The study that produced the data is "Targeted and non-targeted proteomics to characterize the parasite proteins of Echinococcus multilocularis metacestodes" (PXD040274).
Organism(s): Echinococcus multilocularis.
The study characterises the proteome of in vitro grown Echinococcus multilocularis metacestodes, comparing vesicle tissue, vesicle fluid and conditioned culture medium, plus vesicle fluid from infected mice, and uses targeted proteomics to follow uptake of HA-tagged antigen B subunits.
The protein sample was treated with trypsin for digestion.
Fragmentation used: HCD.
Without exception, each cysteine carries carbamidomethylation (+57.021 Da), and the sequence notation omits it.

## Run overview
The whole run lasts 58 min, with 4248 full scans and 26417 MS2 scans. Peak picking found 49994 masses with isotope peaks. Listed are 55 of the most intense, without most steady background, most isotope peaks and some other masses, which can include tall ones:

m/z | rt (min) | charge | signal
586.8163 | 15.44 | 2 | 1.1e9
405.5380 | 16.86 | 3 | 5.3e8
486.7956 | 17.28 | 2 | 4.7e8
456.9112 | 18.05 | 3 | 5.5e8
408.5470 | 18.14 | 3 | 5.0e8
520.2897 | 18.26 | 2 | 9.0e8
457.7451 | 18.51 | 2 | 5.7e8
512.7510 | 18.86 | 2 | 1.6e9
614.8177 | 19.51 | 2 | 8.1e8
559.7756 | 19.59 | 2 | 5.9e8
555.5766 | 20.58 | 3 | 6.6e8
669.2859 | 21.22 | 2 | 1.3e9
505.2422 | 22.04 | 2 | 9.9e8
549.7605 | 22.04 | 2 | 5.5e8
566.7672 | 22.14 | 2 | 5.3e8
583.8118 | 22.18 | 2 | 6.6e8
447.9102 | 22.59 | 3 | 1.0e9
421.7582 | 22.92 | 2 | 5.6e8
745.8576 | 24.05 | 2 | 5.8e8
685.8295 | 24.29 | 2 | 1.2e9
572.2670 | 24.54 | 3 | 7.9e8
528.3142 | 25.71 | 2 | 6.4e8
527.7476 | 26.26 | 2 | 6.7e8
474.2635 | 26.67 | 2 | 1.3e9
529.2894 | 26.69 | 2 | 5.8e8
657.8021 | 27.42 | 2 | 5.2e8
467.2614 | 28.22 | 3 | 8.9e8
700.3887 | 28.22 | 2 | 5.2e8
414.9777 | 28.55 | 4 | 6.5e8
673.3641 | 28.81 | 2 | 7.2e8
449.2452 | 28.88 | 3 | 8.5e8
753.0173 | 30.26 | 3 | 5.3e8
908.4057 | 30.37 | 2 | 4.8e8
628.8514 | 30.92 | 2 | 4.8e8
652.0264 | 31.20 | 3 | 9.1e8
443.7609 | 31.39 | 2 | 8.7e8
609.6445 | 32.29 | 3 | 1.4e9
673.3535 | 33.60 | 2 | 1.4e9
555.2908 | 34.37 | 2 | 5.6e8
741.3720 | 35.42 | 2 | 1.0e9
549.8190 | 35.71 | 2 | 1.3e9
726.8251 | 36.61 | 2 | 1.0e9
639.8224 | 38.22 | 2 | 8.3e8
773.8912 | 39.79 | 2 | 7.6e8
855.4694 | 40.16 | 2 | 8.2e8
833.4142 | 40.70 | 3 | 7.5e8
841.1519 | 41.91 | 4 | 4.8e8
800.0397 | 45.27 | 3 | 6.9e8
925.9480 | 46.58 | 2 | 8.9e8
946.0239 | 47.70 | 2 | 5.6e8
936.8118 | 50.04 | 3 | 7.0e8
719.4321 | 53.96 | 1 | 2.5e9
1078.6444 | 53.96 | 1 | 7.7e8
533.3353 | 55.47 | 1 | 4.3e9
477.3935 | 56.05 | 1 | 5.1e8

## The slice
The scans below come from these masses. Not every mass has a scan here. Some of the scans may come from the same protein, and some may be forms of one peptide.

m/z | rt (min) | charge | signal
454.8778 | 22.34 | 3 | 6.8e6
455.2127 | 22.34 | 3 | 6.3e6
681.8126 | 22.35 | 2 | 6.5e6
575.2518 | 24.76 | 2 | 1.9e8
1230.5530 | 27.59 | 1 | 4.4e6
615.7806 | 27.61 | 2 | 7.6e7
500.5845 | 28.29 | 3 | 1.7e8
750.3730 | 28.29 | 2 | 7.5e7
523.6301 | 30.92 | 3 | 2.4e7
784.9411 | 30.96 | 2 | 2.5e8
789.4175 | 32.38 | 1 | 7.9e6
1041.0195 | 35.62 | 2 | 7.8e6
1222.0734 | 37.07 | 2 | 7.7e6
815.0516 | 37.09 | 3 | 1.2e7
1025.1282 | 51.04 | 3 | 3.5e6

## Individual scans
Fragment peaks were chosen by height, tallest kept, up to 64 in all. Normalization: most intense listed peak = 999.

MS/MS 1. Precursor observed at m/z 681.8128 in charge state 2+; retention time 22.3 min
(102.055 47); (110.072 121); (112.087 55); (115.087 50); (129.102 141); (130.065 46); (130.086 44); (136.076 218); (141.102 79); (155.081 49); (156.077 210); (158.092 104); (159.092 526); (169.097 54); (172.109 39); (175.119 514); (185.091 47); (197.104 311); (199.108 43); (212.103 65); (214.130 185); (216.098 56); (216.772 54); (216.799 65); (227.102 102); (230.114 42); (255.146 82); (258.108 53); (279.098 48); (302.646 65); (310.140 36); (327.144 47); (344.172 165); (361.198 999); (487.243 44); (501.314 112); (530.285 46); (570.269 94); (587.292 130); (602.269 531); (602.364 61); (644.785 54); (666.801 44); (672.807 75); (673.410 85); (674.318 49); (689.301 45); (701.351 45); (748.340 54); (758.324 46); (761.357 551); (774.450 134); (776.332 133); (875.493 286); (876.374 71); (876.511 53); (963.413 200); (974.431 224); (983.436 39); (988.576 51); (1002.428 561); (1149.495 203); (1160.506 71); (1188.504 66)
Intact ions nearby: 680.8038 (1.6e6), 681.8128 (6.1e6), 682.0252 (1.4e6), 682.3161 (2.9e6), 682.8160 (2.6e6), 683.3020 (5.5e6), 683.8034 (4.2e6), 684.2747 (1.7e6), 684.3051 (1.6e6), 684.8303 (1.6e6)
Annotated peaks: 175.12 is y(1), 361.20 is y(2), 587.29 is y(4), 674.32 is y(5), 761.36 is y(6), 876.37 is y(7), 963.41 is y(8), 1149.50 is y(9), 214.13 is b(2), 487.24 is b(4), 602.27 is b(5), 689.30 is b(6), 776.33 is b(7), 1002.43 is b(9), 1188.50 is b(10), 158.09 is y(1)-NH3, 344.17 is y(2)-NH3, 570.27 is y(4)-NH3, 644.79 is y(10)-NH3 2+, 197.10 is b(2)-NH3, 758.32 is b(7)-H2O, 748.34 is a(7), 974.43 is a(9), 1160.51 is a(10), 672.81 is prec-H2O 2+, 185.09 is internal-SP, 199.11 is internal-PE-CO, 227.10 is internal-PE, 102.06 is imm. E, 112.09 is imm. R-NH3, 159.09 is imm. W
Rank 1: GRWSDSSPEWR
Est. probability: 99%
Apparently also in the isolation window: APETNVEGANAITTATPTKR (3+), giving 169.10 is b(2), 501.31 is y(4), 602.36 is y(5), 774.45 is y(7), 875.49 is y(8), 983.44 is b(10), 988.58 is y(9)

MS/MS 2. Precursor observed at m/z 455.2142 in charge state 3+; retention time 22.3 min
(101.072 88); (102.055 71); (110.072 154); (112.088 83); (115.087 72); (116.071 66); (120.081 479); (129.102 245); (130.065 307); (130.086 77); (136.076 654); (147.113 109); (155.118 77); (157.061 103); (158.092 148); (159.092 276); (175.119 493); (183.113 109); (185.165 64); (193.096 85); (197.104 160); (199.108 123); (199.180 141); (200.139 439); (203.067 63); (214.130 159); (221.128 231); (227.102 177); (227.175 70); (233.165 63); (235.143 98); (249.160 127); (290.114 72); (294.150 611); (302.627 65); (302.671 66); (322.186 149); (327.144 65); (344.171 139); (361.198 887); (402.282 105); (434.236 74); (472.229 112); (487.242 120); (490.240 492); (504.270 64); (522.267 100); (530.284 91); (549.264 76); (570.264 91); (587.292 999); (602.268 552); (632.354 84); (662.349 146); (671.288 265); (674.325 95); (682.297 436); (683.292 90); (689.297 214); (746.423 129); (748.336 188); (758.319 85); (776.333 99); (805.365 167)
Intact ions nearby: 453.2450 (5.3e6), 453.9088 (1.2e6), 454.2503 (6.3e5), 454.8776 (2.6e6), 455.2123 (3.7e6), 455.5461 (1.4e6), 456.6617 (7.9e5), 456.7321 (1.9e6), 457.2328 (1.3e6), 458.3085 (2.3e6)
Annotated peaks: 175.12 is y(1), 361.20 is y(2), 490.24 is y(3), 587.29 is y(4), 294.15 is y(4) 2+, 674.33 is y(5), 214.13 is b(2), 487.24 is b(4), 602.27 is b(5), 689.30 is b(6), 776.33 is b(7), 158.09 is y(1)-NH3, 344.17 is y(2)-NH3, 472.23 is y(3)-H2O, 570.26 is y(4)-NH3, 197.10 is b(2)-NH3, 671.29 is b(6)-H2O, 758.32 is b(7)-H2O, 748.34 is a(7), 199.11 is internal-PE-CO, 203.07 is internal-SD, 227.10 is internal-PE, 102.06 is imm. E, 112.09 is imm. R-NH3, 159.09 is imm. W
Rank 1: GRWSDSSPEWR isolated at M+1
Est. probability: 99%

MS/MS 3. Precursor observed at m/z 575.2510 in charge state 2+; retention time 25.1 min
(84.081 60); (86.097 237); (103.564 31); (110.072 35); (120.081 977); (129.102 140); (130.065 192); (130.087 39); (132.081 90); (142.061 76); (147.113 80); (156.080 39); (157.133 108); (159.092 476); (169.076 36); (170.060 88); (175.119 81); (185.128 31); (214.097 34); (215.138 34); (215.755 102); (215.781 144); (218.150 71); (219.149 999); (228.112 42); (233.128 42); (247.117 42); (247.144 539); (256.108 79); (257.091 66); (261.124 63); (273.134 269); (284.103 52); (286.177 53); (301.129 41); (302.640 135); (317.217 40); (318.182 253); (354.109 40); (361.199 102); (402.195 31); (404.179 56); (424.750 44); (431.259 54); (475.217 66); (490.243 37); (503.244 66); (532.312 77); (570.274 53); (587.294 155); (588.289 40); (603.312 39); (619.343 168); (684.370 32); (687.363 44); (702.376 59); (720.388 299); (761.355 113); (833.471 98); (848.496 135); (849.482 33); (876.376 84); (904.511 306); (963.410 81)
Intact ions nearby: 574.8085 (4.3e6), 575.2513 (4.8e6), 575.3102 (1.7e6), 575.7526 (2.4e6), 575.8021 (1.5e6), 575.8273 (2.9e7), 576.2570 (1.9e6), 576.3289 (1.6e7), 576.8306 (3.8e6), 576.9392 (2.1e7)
Against scan 1, this peptide measures about 213.12 Da lighter. Recurring here: scan 1's y(1), y(2), y(4), y(6), y(7) and y(8).
Annotated peaks: 175.12 is y(1), 361.20 is y(2), 490.24 is y(3), 587.29 is y(4), 761.36 is y(6), 876.38 is y(7), 963.41 is y(8), 570.27 is y(4)-NH3, 256.11 is b(2)-H2O, 159.09 is imm. W
Rank 1: WSDSSPEWR
Est. probability: 99%
Apparently also in the isolation window: FVAITSTNVAK (2+), giving 147.11 is y(1), 218.15 is y(2), 247.14 is b(2), 317.22 is y(3), 318.18 is b(3), 431.26 is y(4), 532.31 is b(5), 619.34 is b(6), 720.39 is b(7), 833.47 is y(8), 904.51 is y(9)

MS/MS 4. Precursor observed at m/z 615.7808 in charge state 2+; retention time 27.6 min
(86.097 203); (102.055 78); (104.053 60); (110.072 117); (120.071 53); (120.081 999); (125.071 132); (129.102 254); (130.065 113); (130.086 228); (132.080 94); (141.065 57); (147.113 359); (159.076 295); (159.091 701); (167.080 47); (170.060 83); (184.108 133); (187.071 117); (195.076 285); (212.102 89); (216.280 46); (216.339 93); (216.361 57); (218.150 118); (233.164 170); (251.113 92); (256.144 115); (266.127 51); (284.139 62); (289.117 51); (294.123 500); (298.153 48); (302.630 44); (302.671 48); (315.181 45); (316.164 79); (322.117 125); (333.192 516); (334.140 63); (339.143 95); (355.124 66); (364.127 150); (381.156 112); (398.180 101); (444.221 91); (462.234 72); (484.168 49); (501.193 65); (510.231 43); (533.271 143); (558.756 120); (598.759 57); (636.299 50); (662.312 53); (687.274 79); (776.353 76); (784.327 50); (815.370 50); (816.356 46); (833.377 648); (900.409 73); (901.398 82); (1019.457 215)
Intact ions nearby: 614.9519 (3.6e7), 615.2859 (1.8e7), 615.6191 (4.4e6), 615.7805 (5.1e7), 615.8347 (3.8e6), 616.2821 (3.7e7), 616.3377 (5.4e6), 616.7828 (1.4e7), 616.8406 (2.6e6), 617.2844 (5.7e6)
Annotated peaks: 147.11 is y(1), 333.19 is y(2), 462.23 is y(3), 533.27 is y(4), 662.31 is y(5), 776.35 is y(6), 833.38 is y(7), 1019.46 is y(8), 510.23 is y(8) 2+, 558.76 is y(9) 2+, 212.10 is b(2), 398.18 is b(3), 129.10 is y(1)-H2O, 130.09 is y(1)-NH3, 315.18 is y(2)-H2O, 316.16 is y(2)-NH3, 444.22 is y(3)-H2O, 815.37 is y(7)-H2O, 816.36 is y(7)-NH3, 195.08 is b(2)-NH3, 381.16 is b(3)-NH3, 184.11 is a(2), 256.14 is internal-PW-CO, 284.14 is internal-PW, 102.06 is imm. E, 159.09 is imm. W
Rank 1: NPWGNEAEWK
Est. probability: 99%

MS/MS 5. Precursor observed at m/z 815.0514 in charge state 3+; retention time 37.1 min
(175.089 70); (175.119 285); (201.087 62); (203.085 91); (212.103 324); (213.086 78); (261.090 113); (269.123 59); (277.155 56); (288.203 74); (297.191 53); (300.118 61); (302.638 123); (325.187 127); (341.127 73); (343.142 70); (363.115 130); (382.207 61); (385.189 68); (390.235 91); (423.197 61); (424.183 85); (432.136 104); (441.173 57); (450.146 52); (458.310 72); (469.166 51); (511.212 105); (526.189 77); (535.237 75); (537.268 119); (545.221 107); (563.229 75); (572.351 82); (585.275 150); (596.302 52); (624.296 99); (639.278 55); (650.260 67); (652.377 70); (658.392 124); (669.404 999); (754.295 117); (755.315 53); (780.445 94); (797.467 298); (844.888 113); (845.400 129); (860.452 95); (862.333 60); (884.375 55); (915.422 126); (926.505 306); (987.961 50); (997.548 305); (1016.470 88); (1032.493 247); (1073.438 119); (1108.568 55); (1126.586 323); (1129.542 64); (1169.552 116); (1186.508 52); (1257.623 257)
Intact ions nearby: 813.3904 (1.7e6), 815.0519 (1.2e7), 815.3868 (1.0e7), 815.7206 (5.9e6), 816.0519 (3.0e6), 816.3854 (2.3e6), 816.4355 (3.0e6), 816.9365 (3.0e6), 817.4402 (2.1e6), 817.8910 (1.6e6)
Annotated peaks: 175.12 is y(1), 288.20 is y(2), 458.31 is y(4), 572.35 is y(5), 669.40 is y(6), 797.47 is y(7), 926.51 is y(8), 997.55 is y(9), 1126.59 is y(10), 1257.62 is y(11), 203.09 is b(2), 363.12 is b(3), 450.15 is b(4), 563.23 is b(5), 650.26 is b(6), 862.33 is b(8), 1073.44 is b(10), 652.38 is y(6)-NH3, 780.45 is y(7)-NH3, 1108.57 is y(10)-H2O, 432.14 is b(4)-H2O, 545.22 is b(5)-H2O, 175.09 is a(2), 535.24 is a(5), 201.09 is internal-EA, 212.10 is internal-PN, 213.09 is internal-PD, 261.09 is internal-ME, 269.12 is internal-PNG, 300.12 is internal-SPD, 325.19 is internal-PNI, 382.21 is internal-PNGL, 424.18 is internal-PDPN, 537.27 is internal-PDPNI
Rank 1: MACSISPDPNIMEAEQPNGLIR
Est. probability: 99%

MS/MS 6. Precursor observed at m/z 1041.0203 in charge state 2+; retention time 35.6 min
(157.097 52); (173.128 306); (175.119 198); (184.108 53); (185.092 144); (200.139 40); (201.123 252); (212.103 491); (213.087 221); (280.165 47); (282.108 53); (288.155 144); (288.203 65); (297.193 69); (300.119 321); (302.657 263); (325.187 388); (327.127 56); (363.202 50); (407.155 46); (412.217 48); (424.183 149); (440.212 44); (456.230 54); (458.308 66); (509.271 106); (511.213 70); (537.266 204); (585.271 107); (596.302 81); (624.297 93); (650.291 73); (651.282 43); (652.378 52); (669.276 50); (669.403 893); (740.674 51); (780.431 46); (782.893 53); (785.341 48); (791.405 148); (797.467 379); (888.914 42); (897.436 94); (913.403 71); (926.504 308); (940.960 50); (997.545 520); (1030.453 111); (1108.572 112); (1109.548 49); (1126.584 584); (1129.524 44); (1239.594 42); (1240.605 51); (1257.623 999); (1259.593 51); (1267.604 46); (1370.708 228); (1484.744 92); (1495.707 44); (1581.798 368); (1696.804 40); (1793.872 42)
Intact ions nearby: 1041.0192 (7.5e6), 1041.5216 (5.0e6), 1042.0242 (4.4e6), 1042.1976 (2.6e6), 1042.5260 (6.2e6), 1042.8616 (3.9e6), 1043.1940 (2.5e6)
Compared with scan 5, this peptide measures about 362.11 Da lighter. Shared peaks include scan 5's y(2), y(4), y(6), y(7), y(8), y(9), y(10) and y(11). Moved by the same mass: that scan's b(5) to 201.12 (b(2) here), b(6) to 288.16 (b(3) here).
Annotated peaks: 175.12 is y(1), 288.20 is y(2), 458.31 is y(4), 669.40 is y(6), 797.47 is y(7), 926.50 is y(8), 997.55 is y(9), 1126.58 is y(10), 1257.62 is y(11), 1370.71 is y(12), 1484.74 is y(13), 1581.80 is y(14), 791.41 is y(14) 2+, 940.96 is y(17) 2+, 201.12 is b(2), 288.16 is b(3), 652.38 is y(6)-NH3, 780.43 is y(7)-NH3, 1108.57 is y(10)-H2O, 1109.55 is y(10)-NH3, 1240.61 is y(11)-NH3, 782.89 is y(14)-NH3 2+, 173.13 is a(2), 157.10 is internal-SP-CO, 184.11 is internal-PN-CO, 185.09 is internal-SP, 212.10 is internal-PN, 213.09 is internal-PD, 282.11 is internal-SPD-H2O, 300.12 is internal-SPD, 325.19 is internal-PNI, 327.13 is internal-DPN, 424.18 is internal-PDPN, 440.21 is internal-DPNI, 456.23 is internal-PNIM, 537.27 is internal-PDPNI, 585.27 is internal-PNIME
Rank 1: SISPDPNIMEAEQPNGLIR
Est. probability: 99%

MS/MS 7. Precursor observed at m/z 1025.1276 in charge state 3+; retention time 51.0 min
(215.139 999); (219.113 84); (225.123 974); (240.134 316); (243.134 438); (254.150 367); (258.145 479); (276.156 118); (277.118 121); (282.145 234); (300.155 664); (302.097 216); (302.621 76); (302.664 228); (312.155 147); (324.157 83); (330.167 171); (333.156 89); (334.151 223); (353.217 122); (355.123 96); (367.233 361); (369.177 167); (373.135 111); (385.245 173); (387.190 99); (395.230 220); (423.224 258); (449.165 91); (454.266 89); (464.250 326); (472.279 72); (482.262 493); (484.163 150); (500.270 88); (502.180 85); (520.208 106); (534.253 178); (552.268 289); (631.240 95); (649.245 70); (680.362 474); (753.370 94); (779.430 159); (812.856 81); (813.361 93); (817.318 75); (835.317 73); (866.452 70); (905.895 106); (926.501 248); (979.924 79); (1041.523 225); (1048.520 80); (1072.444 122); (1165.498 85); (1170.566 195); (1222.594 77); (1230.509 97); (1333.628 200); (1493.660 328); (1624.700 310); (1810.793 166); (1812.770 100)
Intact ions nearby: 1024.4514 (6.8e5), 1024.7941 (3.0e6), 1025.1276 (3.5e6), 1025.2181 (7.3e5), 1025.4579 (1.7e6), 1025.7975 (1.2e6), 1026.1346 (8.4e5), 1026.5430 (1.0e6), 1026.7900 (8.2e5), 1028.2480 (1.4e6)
Annotated peaks: 276.16 is y(2), 423.22 is y(3), 552.27 is y(4), 680.36 is y(5), 779.43 is y(6), 926.50 is y(7), 1041.52 is y(8), 1170.57 is y(9), 1333.63 is y(10), 1493.66 is y(11), 1624.70 is y(12), 812.86 is y(12) 2+, 1810.79 is y(13), 905.90 is y(13) 2+, 1165.50 is y(18) 2+, 243.13 is b(2), 300.16 is b(3), 500.27 is b(5), 258.15 is y(2)-H2O, 534.25 is y(4)-H2O, 225.12 is b(2)-H2O, 282.15 is b(3)-H2O, 395.23 is b(4)-H2O, 482.26 is b(5)-H2O, 215.14 is a(2), 472.28 is a(5), 277.12 is internal-EF, 302.10 is internal-DGE, 312.16 is internal-SIE-H2O, 330.17 is internal-SIE, 373.14 is internal-EADG, 449.17 is internal-DGEF, 813.36 is y(12) 2+ M+1
Rank 1: ELGLSIEADGEFWMCYEDFVKEFEK isolated at M+2
Est. probability: 99%

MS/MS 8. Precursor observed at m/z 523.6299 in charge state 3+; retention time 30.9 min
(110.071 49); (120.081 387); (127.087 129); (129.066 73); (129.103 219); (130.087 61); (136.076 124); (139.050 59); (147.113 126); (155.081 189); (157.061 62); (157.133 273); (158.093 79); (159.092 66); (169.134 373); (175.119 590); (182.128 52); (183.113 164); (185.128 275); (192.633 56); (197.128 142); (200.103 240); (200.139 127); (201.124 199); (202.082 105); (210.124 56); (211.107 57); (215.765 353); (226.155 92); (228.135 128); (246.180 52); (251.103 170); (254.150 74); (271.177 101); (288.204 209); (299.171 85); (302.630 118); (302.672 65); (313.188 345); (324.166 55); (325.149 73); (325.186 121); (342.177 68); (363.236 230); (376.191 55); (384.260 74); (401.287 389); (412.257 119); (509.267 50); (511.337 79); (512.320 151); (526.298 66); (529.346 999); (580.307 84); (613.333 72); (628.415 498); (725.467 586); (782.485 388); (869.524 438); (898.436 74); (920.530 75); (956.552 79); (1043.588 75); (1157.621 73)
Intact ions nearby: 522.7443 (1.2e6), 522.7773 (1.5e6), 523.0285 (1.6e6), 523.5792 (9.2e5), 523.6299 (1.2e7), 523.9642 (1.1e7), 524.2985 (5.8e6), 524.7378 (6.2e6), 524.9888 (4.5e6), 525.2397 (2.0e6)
Annotated peaks: 175.12 is y(1), 288.20 is y(2), 401.29 is y(3), 529.35 is y(4), 628.42 is y(5), 725.47 is y(6), 363.24 is y(6) 2+, 782.49 is y(7), 869.52 is y(8), 956.55 is y(9), 1043.59 is y(10), 1157.62 is y(11), 185.13 is b(2), 313.19 is b(3), 412.26 is b(4), 526.30 is b(5), 613.33 is b(6), 158.09 is y(1)-NH3, 271.18 is y(2)-NH3, 384.26 is y(3)-NH3, 192.63 is y(3)-NH3 2+, 511.34 is y(4)-H2O, 512.32 is y(4)-NH3, 509.27 is b(5)-NH3, 157.13 is a(2), 127.09 is internal-GP-CO, 155.08 is internal-GP, 169.13 is internal-PV-CO, 197.13 is internal-PV, 200.10 is internal-AQ, 200.14 is internal-QV-CO, 202.08 is internal-NS, 228.14 is internal-QV, 254.15 is internal-GPV, 299.17 is internal-AQV, 325.19 is internal-PVQ, 342.18 is internal-QVN
Rank 1: IAQVNSSSGPVQLLR
Est. probability: 99%

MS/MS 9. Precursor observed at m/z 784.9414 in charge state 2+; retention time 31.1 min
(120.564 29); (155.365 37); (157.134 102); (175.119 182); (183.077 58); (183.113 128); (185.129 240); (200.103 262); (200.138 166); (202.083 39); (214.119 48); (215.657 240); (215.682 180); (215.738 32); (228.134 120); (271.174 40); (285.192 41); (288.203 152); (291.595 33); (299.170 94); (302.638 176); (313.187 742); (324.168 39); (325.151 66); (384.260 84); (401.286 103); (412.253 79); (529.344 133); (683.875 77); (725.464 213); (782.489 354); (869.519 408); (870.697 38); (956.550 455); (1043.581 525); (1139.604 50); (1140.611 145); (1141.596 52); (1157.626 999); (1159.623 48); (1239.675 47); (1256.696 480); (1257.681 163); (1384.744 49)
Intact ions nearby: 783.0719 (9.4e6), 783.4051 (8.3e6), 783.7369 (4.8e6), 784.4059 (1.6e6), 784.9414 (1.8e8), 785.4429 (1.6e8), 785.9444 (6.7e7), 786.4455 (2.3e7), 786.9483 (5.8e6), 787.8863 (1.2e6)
Same neutral mass as scan 8, in a different charge state and at about the same time. The peaks in common include scan 8's y(3), y(4), y(6), y(7), y(8), y(9), y(10) and y(11).
Annotated peaks: 175.12 is y(1), 288.20 is y(2), 401.29 is y(3), 529.34 is y(4), 725.46 is y(6), 782.49 is y(7), 869.52 is y(8), 956.55 is y(9), 1043.58 is y(10), 1157.63 is y(11), 1256.70 is y(12), 1384.74 is y(13), 185.13 is b(2), 313.19 is b(3), 412.25 is b(4), 271.17 is y(2)-NH3, 384.26 is y(3)-NH3, 1139.60 is y(11)-H2O, 1239.68 is y(12)-NH3, 683.88 is y(13)-H2O 2+, 157.13 is a(2), 285.19 is a(3), 200.10 is internal-AQ, 200.14 is internal-QV-CO, 202.08 is internal-NS, 214.12 is internal-VN, 228.13 is internal-QV, 299.17 is internal-AQV
Rank 1: IAQVNSSSGPVQLLR
Est. probability: 99%

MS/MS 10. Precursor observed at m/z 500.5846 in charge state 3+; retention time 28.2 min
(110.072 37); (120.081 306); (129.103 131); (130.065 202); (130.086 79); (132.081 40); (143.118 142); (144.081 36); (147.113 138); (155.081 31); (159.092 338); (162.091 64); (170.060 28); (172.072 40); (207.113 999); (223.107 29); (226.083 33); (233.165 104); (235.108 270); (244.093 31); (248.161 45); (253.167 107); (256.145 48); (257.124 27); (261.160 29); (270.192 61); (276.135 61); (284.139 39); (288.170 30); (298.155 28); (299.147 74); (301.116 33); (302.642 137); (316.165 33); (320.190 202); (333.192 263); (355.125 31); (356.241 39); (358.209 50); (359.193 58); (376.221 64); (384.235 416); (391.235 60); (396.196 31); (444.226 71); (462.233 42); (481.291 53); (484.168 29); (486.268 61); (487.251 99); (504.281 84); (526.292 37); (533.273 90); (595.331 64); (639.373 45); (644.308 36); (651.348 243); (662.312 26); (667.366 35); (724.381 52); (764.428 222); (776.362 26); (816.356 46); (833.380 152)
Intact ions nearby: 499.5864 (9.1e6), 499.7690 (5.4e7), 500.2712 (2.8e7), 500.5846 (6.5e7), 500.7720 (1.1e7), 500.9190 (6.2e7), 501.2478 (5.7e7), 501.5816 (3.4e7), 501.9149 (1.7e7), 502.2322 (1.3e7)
Compared with scan 4, this peptide measures about 269.18 Da heavier. Shared peaks include scan 4's y(1), y(2), y(3), y(4), y(5), y(6) and y(7). Moved by the same mass: that scan's b(2) to 481.29 (b(4) here), b(3) to 667.37 (b(5) here).
Annotated peaks: 147.11 is y(1), 333.19 is y(2), 462.23 is y(3), 533.27 is y(4), 662.31 is y(5), 776.36 is y(6), 833.38 is y(7), 270.19 is b(2), 384.24 is b(3), 481.29 is b(4), 667.37 is b(5), 724.38 is b(6), 129.10 is y(1)-H2O, 130.09 is y(1)-NH3, 316.17 is y(2)-NH3, 444.23 is y(3)-H2O, 223.11 is y(3)-NH3 2+, 644.31 is y(5)-H2O, 816.36 is y(7)-NH3, 253.17 is b(2)-NH3, 356.24 is a(3), 639.37 is a(5), 301.12 is internal-GNE, 159.09 is imm. W
Rank 1: IRNPWGNEAEWK
Est. probability: 99%

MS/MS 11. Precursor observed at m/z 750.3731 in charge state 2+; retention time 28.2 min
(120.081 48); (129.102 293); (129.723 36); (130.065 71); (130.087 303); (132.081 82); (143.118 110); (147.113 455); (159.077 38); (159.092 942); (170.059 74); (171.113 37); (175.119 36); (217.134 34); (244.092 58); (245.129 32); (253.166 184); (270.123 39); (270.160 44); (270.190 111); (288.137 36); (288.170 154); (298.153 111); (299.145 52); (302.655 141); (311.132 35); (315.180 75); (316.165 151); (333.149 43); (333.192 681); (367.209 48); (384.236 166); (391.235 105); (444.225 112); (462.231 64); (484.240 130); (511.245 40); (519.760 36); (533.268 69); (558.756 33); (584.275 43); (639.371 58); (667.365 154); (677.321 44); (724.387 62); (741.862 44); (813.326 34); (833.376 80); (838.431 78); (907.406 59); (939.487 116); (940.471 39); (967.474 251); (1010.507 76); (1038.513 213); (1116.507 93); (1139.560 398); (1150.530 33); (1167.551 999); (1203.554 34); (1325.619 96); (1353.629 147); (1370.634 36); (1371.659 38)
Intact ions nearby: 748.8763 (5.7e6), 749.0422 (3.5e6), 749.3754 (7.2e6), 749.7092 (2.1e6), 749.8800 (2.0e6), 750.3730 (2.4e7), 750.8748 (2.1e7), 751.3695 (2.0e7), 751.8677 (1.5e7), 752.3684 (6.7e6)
The same neutral mass as scan 10, in a different charge state and at about the same time. The peaks in common include that scan's b(3), b(5), b(6), y(1), y(2), y(3), y(4) and y(7).
Annotated peaks: 147.11 is y(1), 333.19 is y(2), 462.23 is y(3), 533.27 is y(4), 833.38 is y(7), 1116.51 is y(9), 558.76 is y(9) 2+, 270.19 is b(2), 384.24 is b(3), 667.37 is b(5), 724.39 is b(6), 838.43 is b(7), 967.47 is b(8), 484.24 is b(8) 2+, 1038.51 is b(9), 519.76 is b(9) 2+, 1167.55 is b(10), 584.28 is b(10) 2+, 1353.63 is b(11), 677.32 is b(11) 2+, 129.10 is y(1)-H2O, 130.09 is y(1)-NH3, 315.18 is y(2)-H2O, 316.17 is y(2)-NH3, 444.23 is y(3)-H2O, 253.17 is b(2)-NH3, 367.21 is b(3)-NH3, 511.25 is b(9)-NH3 2+, 1150.53 is b(10)-NH3, 639.37 is a(5), 1139.56 is a(10), 741.86 is prec-NH3 2+, 244.09 is internal-NE, 159.09 is imm. W
Rank 1: IRNPWGNEAEWK
Est. probability: 99%

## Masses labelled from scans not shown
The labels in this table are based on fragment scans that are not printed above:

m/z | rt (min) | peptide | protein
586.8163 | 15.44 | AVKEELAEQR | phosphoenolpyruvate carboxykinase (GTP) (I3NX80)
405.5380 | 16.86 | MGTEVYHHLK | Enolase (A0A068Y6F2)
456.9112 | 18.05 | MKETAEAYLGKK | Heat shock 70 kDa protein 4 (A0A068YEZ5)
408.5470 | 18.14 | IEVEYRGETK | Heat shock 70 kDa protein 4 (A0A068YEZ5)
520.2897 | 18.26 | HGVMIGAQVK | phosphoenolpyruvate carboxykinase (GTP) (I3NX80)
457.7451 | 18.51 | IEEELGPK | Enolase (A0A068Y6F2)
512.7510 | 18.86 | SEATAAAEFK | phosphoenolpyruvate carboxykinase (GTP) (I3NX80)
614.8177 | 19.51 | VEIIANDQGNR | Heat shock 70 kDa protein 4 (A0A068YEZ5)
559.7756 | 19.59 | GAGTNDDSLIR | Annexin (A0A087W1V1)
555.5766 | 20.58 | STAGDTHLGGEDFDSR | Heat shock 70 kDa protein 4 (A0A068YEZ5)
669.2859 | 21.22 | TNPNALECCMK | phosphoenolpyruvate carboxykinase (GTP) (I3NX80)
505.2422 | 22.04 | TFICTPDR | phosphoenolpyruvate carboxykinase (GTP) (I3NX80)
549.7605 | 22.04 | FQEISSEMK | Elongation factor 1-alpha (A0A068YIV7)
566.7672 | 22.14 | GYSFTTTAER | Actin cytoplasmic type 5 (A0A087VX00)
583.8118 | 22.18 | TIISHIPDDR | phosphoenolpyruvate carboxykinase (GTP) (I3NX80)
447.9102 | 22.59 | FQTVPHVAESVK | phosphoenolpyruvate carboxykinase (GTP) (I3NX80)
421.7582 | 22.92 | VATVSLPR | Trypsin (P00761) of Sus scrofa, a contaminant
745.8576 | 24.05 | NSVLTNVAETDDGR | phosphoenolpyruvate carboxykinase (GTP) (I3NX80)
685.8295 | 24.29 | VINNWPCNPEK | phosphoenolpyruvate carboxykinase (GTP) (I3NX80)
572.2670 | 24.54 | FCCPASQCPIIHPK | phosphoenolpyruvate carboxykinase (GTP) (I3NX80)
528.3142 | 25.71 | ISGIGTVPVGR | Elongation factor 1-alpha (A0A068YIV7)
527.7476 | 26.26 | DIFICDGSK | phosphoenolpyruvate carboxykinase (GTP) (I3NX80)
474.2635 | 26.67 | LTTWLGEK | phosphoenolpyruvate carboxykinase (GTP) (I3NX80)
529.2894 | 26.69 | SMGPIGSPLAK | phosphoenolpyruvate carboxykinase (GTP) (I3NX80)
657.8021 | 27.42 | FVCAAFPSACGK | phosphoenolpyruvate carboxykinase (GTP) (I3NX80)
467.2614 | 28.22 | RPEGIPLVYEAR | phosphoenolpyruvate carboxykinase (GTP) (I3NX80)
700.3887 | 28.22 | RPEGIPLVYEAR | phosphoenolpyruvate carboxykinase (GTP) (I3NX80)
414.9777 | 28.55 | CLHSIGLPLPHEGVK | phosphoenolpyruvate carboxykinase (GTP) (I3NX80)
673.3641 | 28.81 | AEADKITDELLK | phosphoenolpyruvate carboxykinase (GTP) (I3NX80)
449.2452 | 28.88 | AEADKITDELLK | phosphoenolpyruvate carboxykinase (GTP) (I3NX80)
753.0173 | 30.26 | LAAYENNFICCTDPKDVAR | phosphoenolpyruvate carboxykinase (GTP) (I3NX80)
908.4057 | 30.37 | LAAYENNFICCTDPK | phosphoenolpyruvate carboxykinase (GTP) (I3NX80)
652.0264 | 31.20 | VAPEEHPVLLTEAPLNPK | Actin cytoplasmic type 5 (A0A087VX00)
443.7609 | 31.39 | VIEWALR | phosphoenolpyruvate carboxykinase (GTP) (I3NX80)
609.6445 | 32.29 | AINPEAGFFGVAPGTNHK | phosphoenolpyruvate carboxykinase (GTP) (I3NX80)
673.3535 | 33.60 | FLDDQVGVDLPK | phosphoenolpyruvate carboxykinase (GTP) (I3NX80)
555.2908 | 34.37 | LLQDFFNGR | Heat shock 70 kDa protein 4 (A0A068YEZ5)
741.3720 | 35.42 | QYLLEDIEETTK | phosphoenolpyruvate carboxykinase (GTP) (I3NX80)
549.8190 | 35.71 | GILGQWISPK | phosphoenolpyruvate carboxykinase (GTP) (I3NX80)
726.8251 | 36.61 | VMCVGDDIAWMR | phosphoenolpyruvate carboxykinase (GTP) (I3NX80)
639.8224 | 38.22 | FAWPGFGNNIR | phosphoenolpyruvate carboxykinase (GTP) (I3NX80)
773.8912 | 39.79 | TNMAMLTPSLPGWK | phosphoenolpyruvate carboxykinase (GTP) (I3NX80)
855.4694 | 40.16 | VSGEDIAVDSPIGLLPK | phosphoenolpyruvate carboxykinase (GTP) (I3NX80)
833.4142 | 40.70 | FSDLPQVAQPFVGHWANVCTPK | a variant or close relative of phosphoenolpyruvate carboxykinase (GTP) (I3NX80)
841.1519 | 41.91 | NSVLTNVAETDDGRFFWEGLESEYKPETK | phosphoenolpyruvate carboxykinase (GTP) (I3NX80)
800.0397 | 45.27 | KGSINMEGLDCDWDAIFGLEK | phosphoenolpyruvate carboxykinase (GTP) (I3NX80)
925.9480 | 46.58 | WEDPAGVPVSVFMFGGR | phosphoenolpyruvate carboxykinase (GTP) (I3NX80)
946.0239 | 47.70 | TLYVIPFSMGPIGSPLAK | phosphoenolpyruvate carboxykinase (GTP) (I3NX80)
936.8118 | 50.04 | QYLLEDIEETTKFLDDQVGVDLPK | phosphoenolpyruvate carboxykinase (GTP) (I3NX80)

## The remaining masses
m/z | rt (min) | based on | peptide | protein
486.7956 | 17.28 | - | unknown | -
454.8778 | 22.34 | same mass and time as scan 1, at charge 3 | GRWSDSSPEWR | Calpain A (A0A068Y9K5)
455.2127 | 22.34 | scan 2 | GRWSDSSPEWR isolated at M+1 | Calpain A (A0A068Y9K5)
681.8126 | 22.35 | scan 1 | GRWSDSSPEWR | Calpain A (A0A068Y9K5)
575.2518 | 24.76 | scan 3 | WSDSSPEWR | Calpain A (A0A068Y9K5)
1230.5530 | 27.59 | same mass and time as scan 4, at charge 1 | NPWGNEAEWK | Calpain A (A0A068Y9K5)
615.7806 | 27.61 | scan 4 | NPWGNEAEWK | Calpain A (A0A068Y9K5)
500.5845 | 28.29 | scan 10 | IRNPWGNEAEWK | Calpain A (A0A068Y9K5)
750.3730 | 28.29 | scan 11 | IRNPWGNEAEWK | Calpain A (A0A068Y9K5)
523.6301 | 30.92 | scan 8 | IAQVNSSSGPVQLLR | Calpain A (A0A068Y9K5)
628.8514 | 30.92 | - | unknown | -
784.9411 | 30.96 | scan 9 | IAQVNSSSGPVQLLR | Calpain A (A0A068Y9K5)
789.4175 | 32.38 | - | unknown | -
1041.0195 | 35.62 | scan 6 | SISPDPNIMEAEQPNGLIR | Calpain A (A0A068Y9K5)
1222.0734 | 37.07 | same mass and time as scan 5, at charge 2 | MACSISPDPNIMEAEQPNGLIR | Calpain A (A0A068Y9K5)
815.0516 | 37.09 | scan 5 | MACSISPDPNIMEAEQPNGLIR | Calpain A (A0A068Y9K5)
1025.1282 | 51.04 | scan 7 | ELGLSIEADGEFWMCYEDFVKEFEK isolated at M+2 | Calpain A (A0A068Y9K5)
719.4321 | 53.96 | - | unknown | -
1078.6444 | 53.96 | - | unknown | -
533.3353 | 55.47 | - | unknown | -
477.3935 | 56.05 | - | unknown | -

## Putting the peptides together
- Scans 1, 2, 3, 4, 5, 6, 7, 8, 9, 10 and 11: 8 peptides of Calpain A (EmuJ_000911200, A0A068Y9K5). These scans cover residues 305-326, 335-372 and 381-405 of its 822 residues.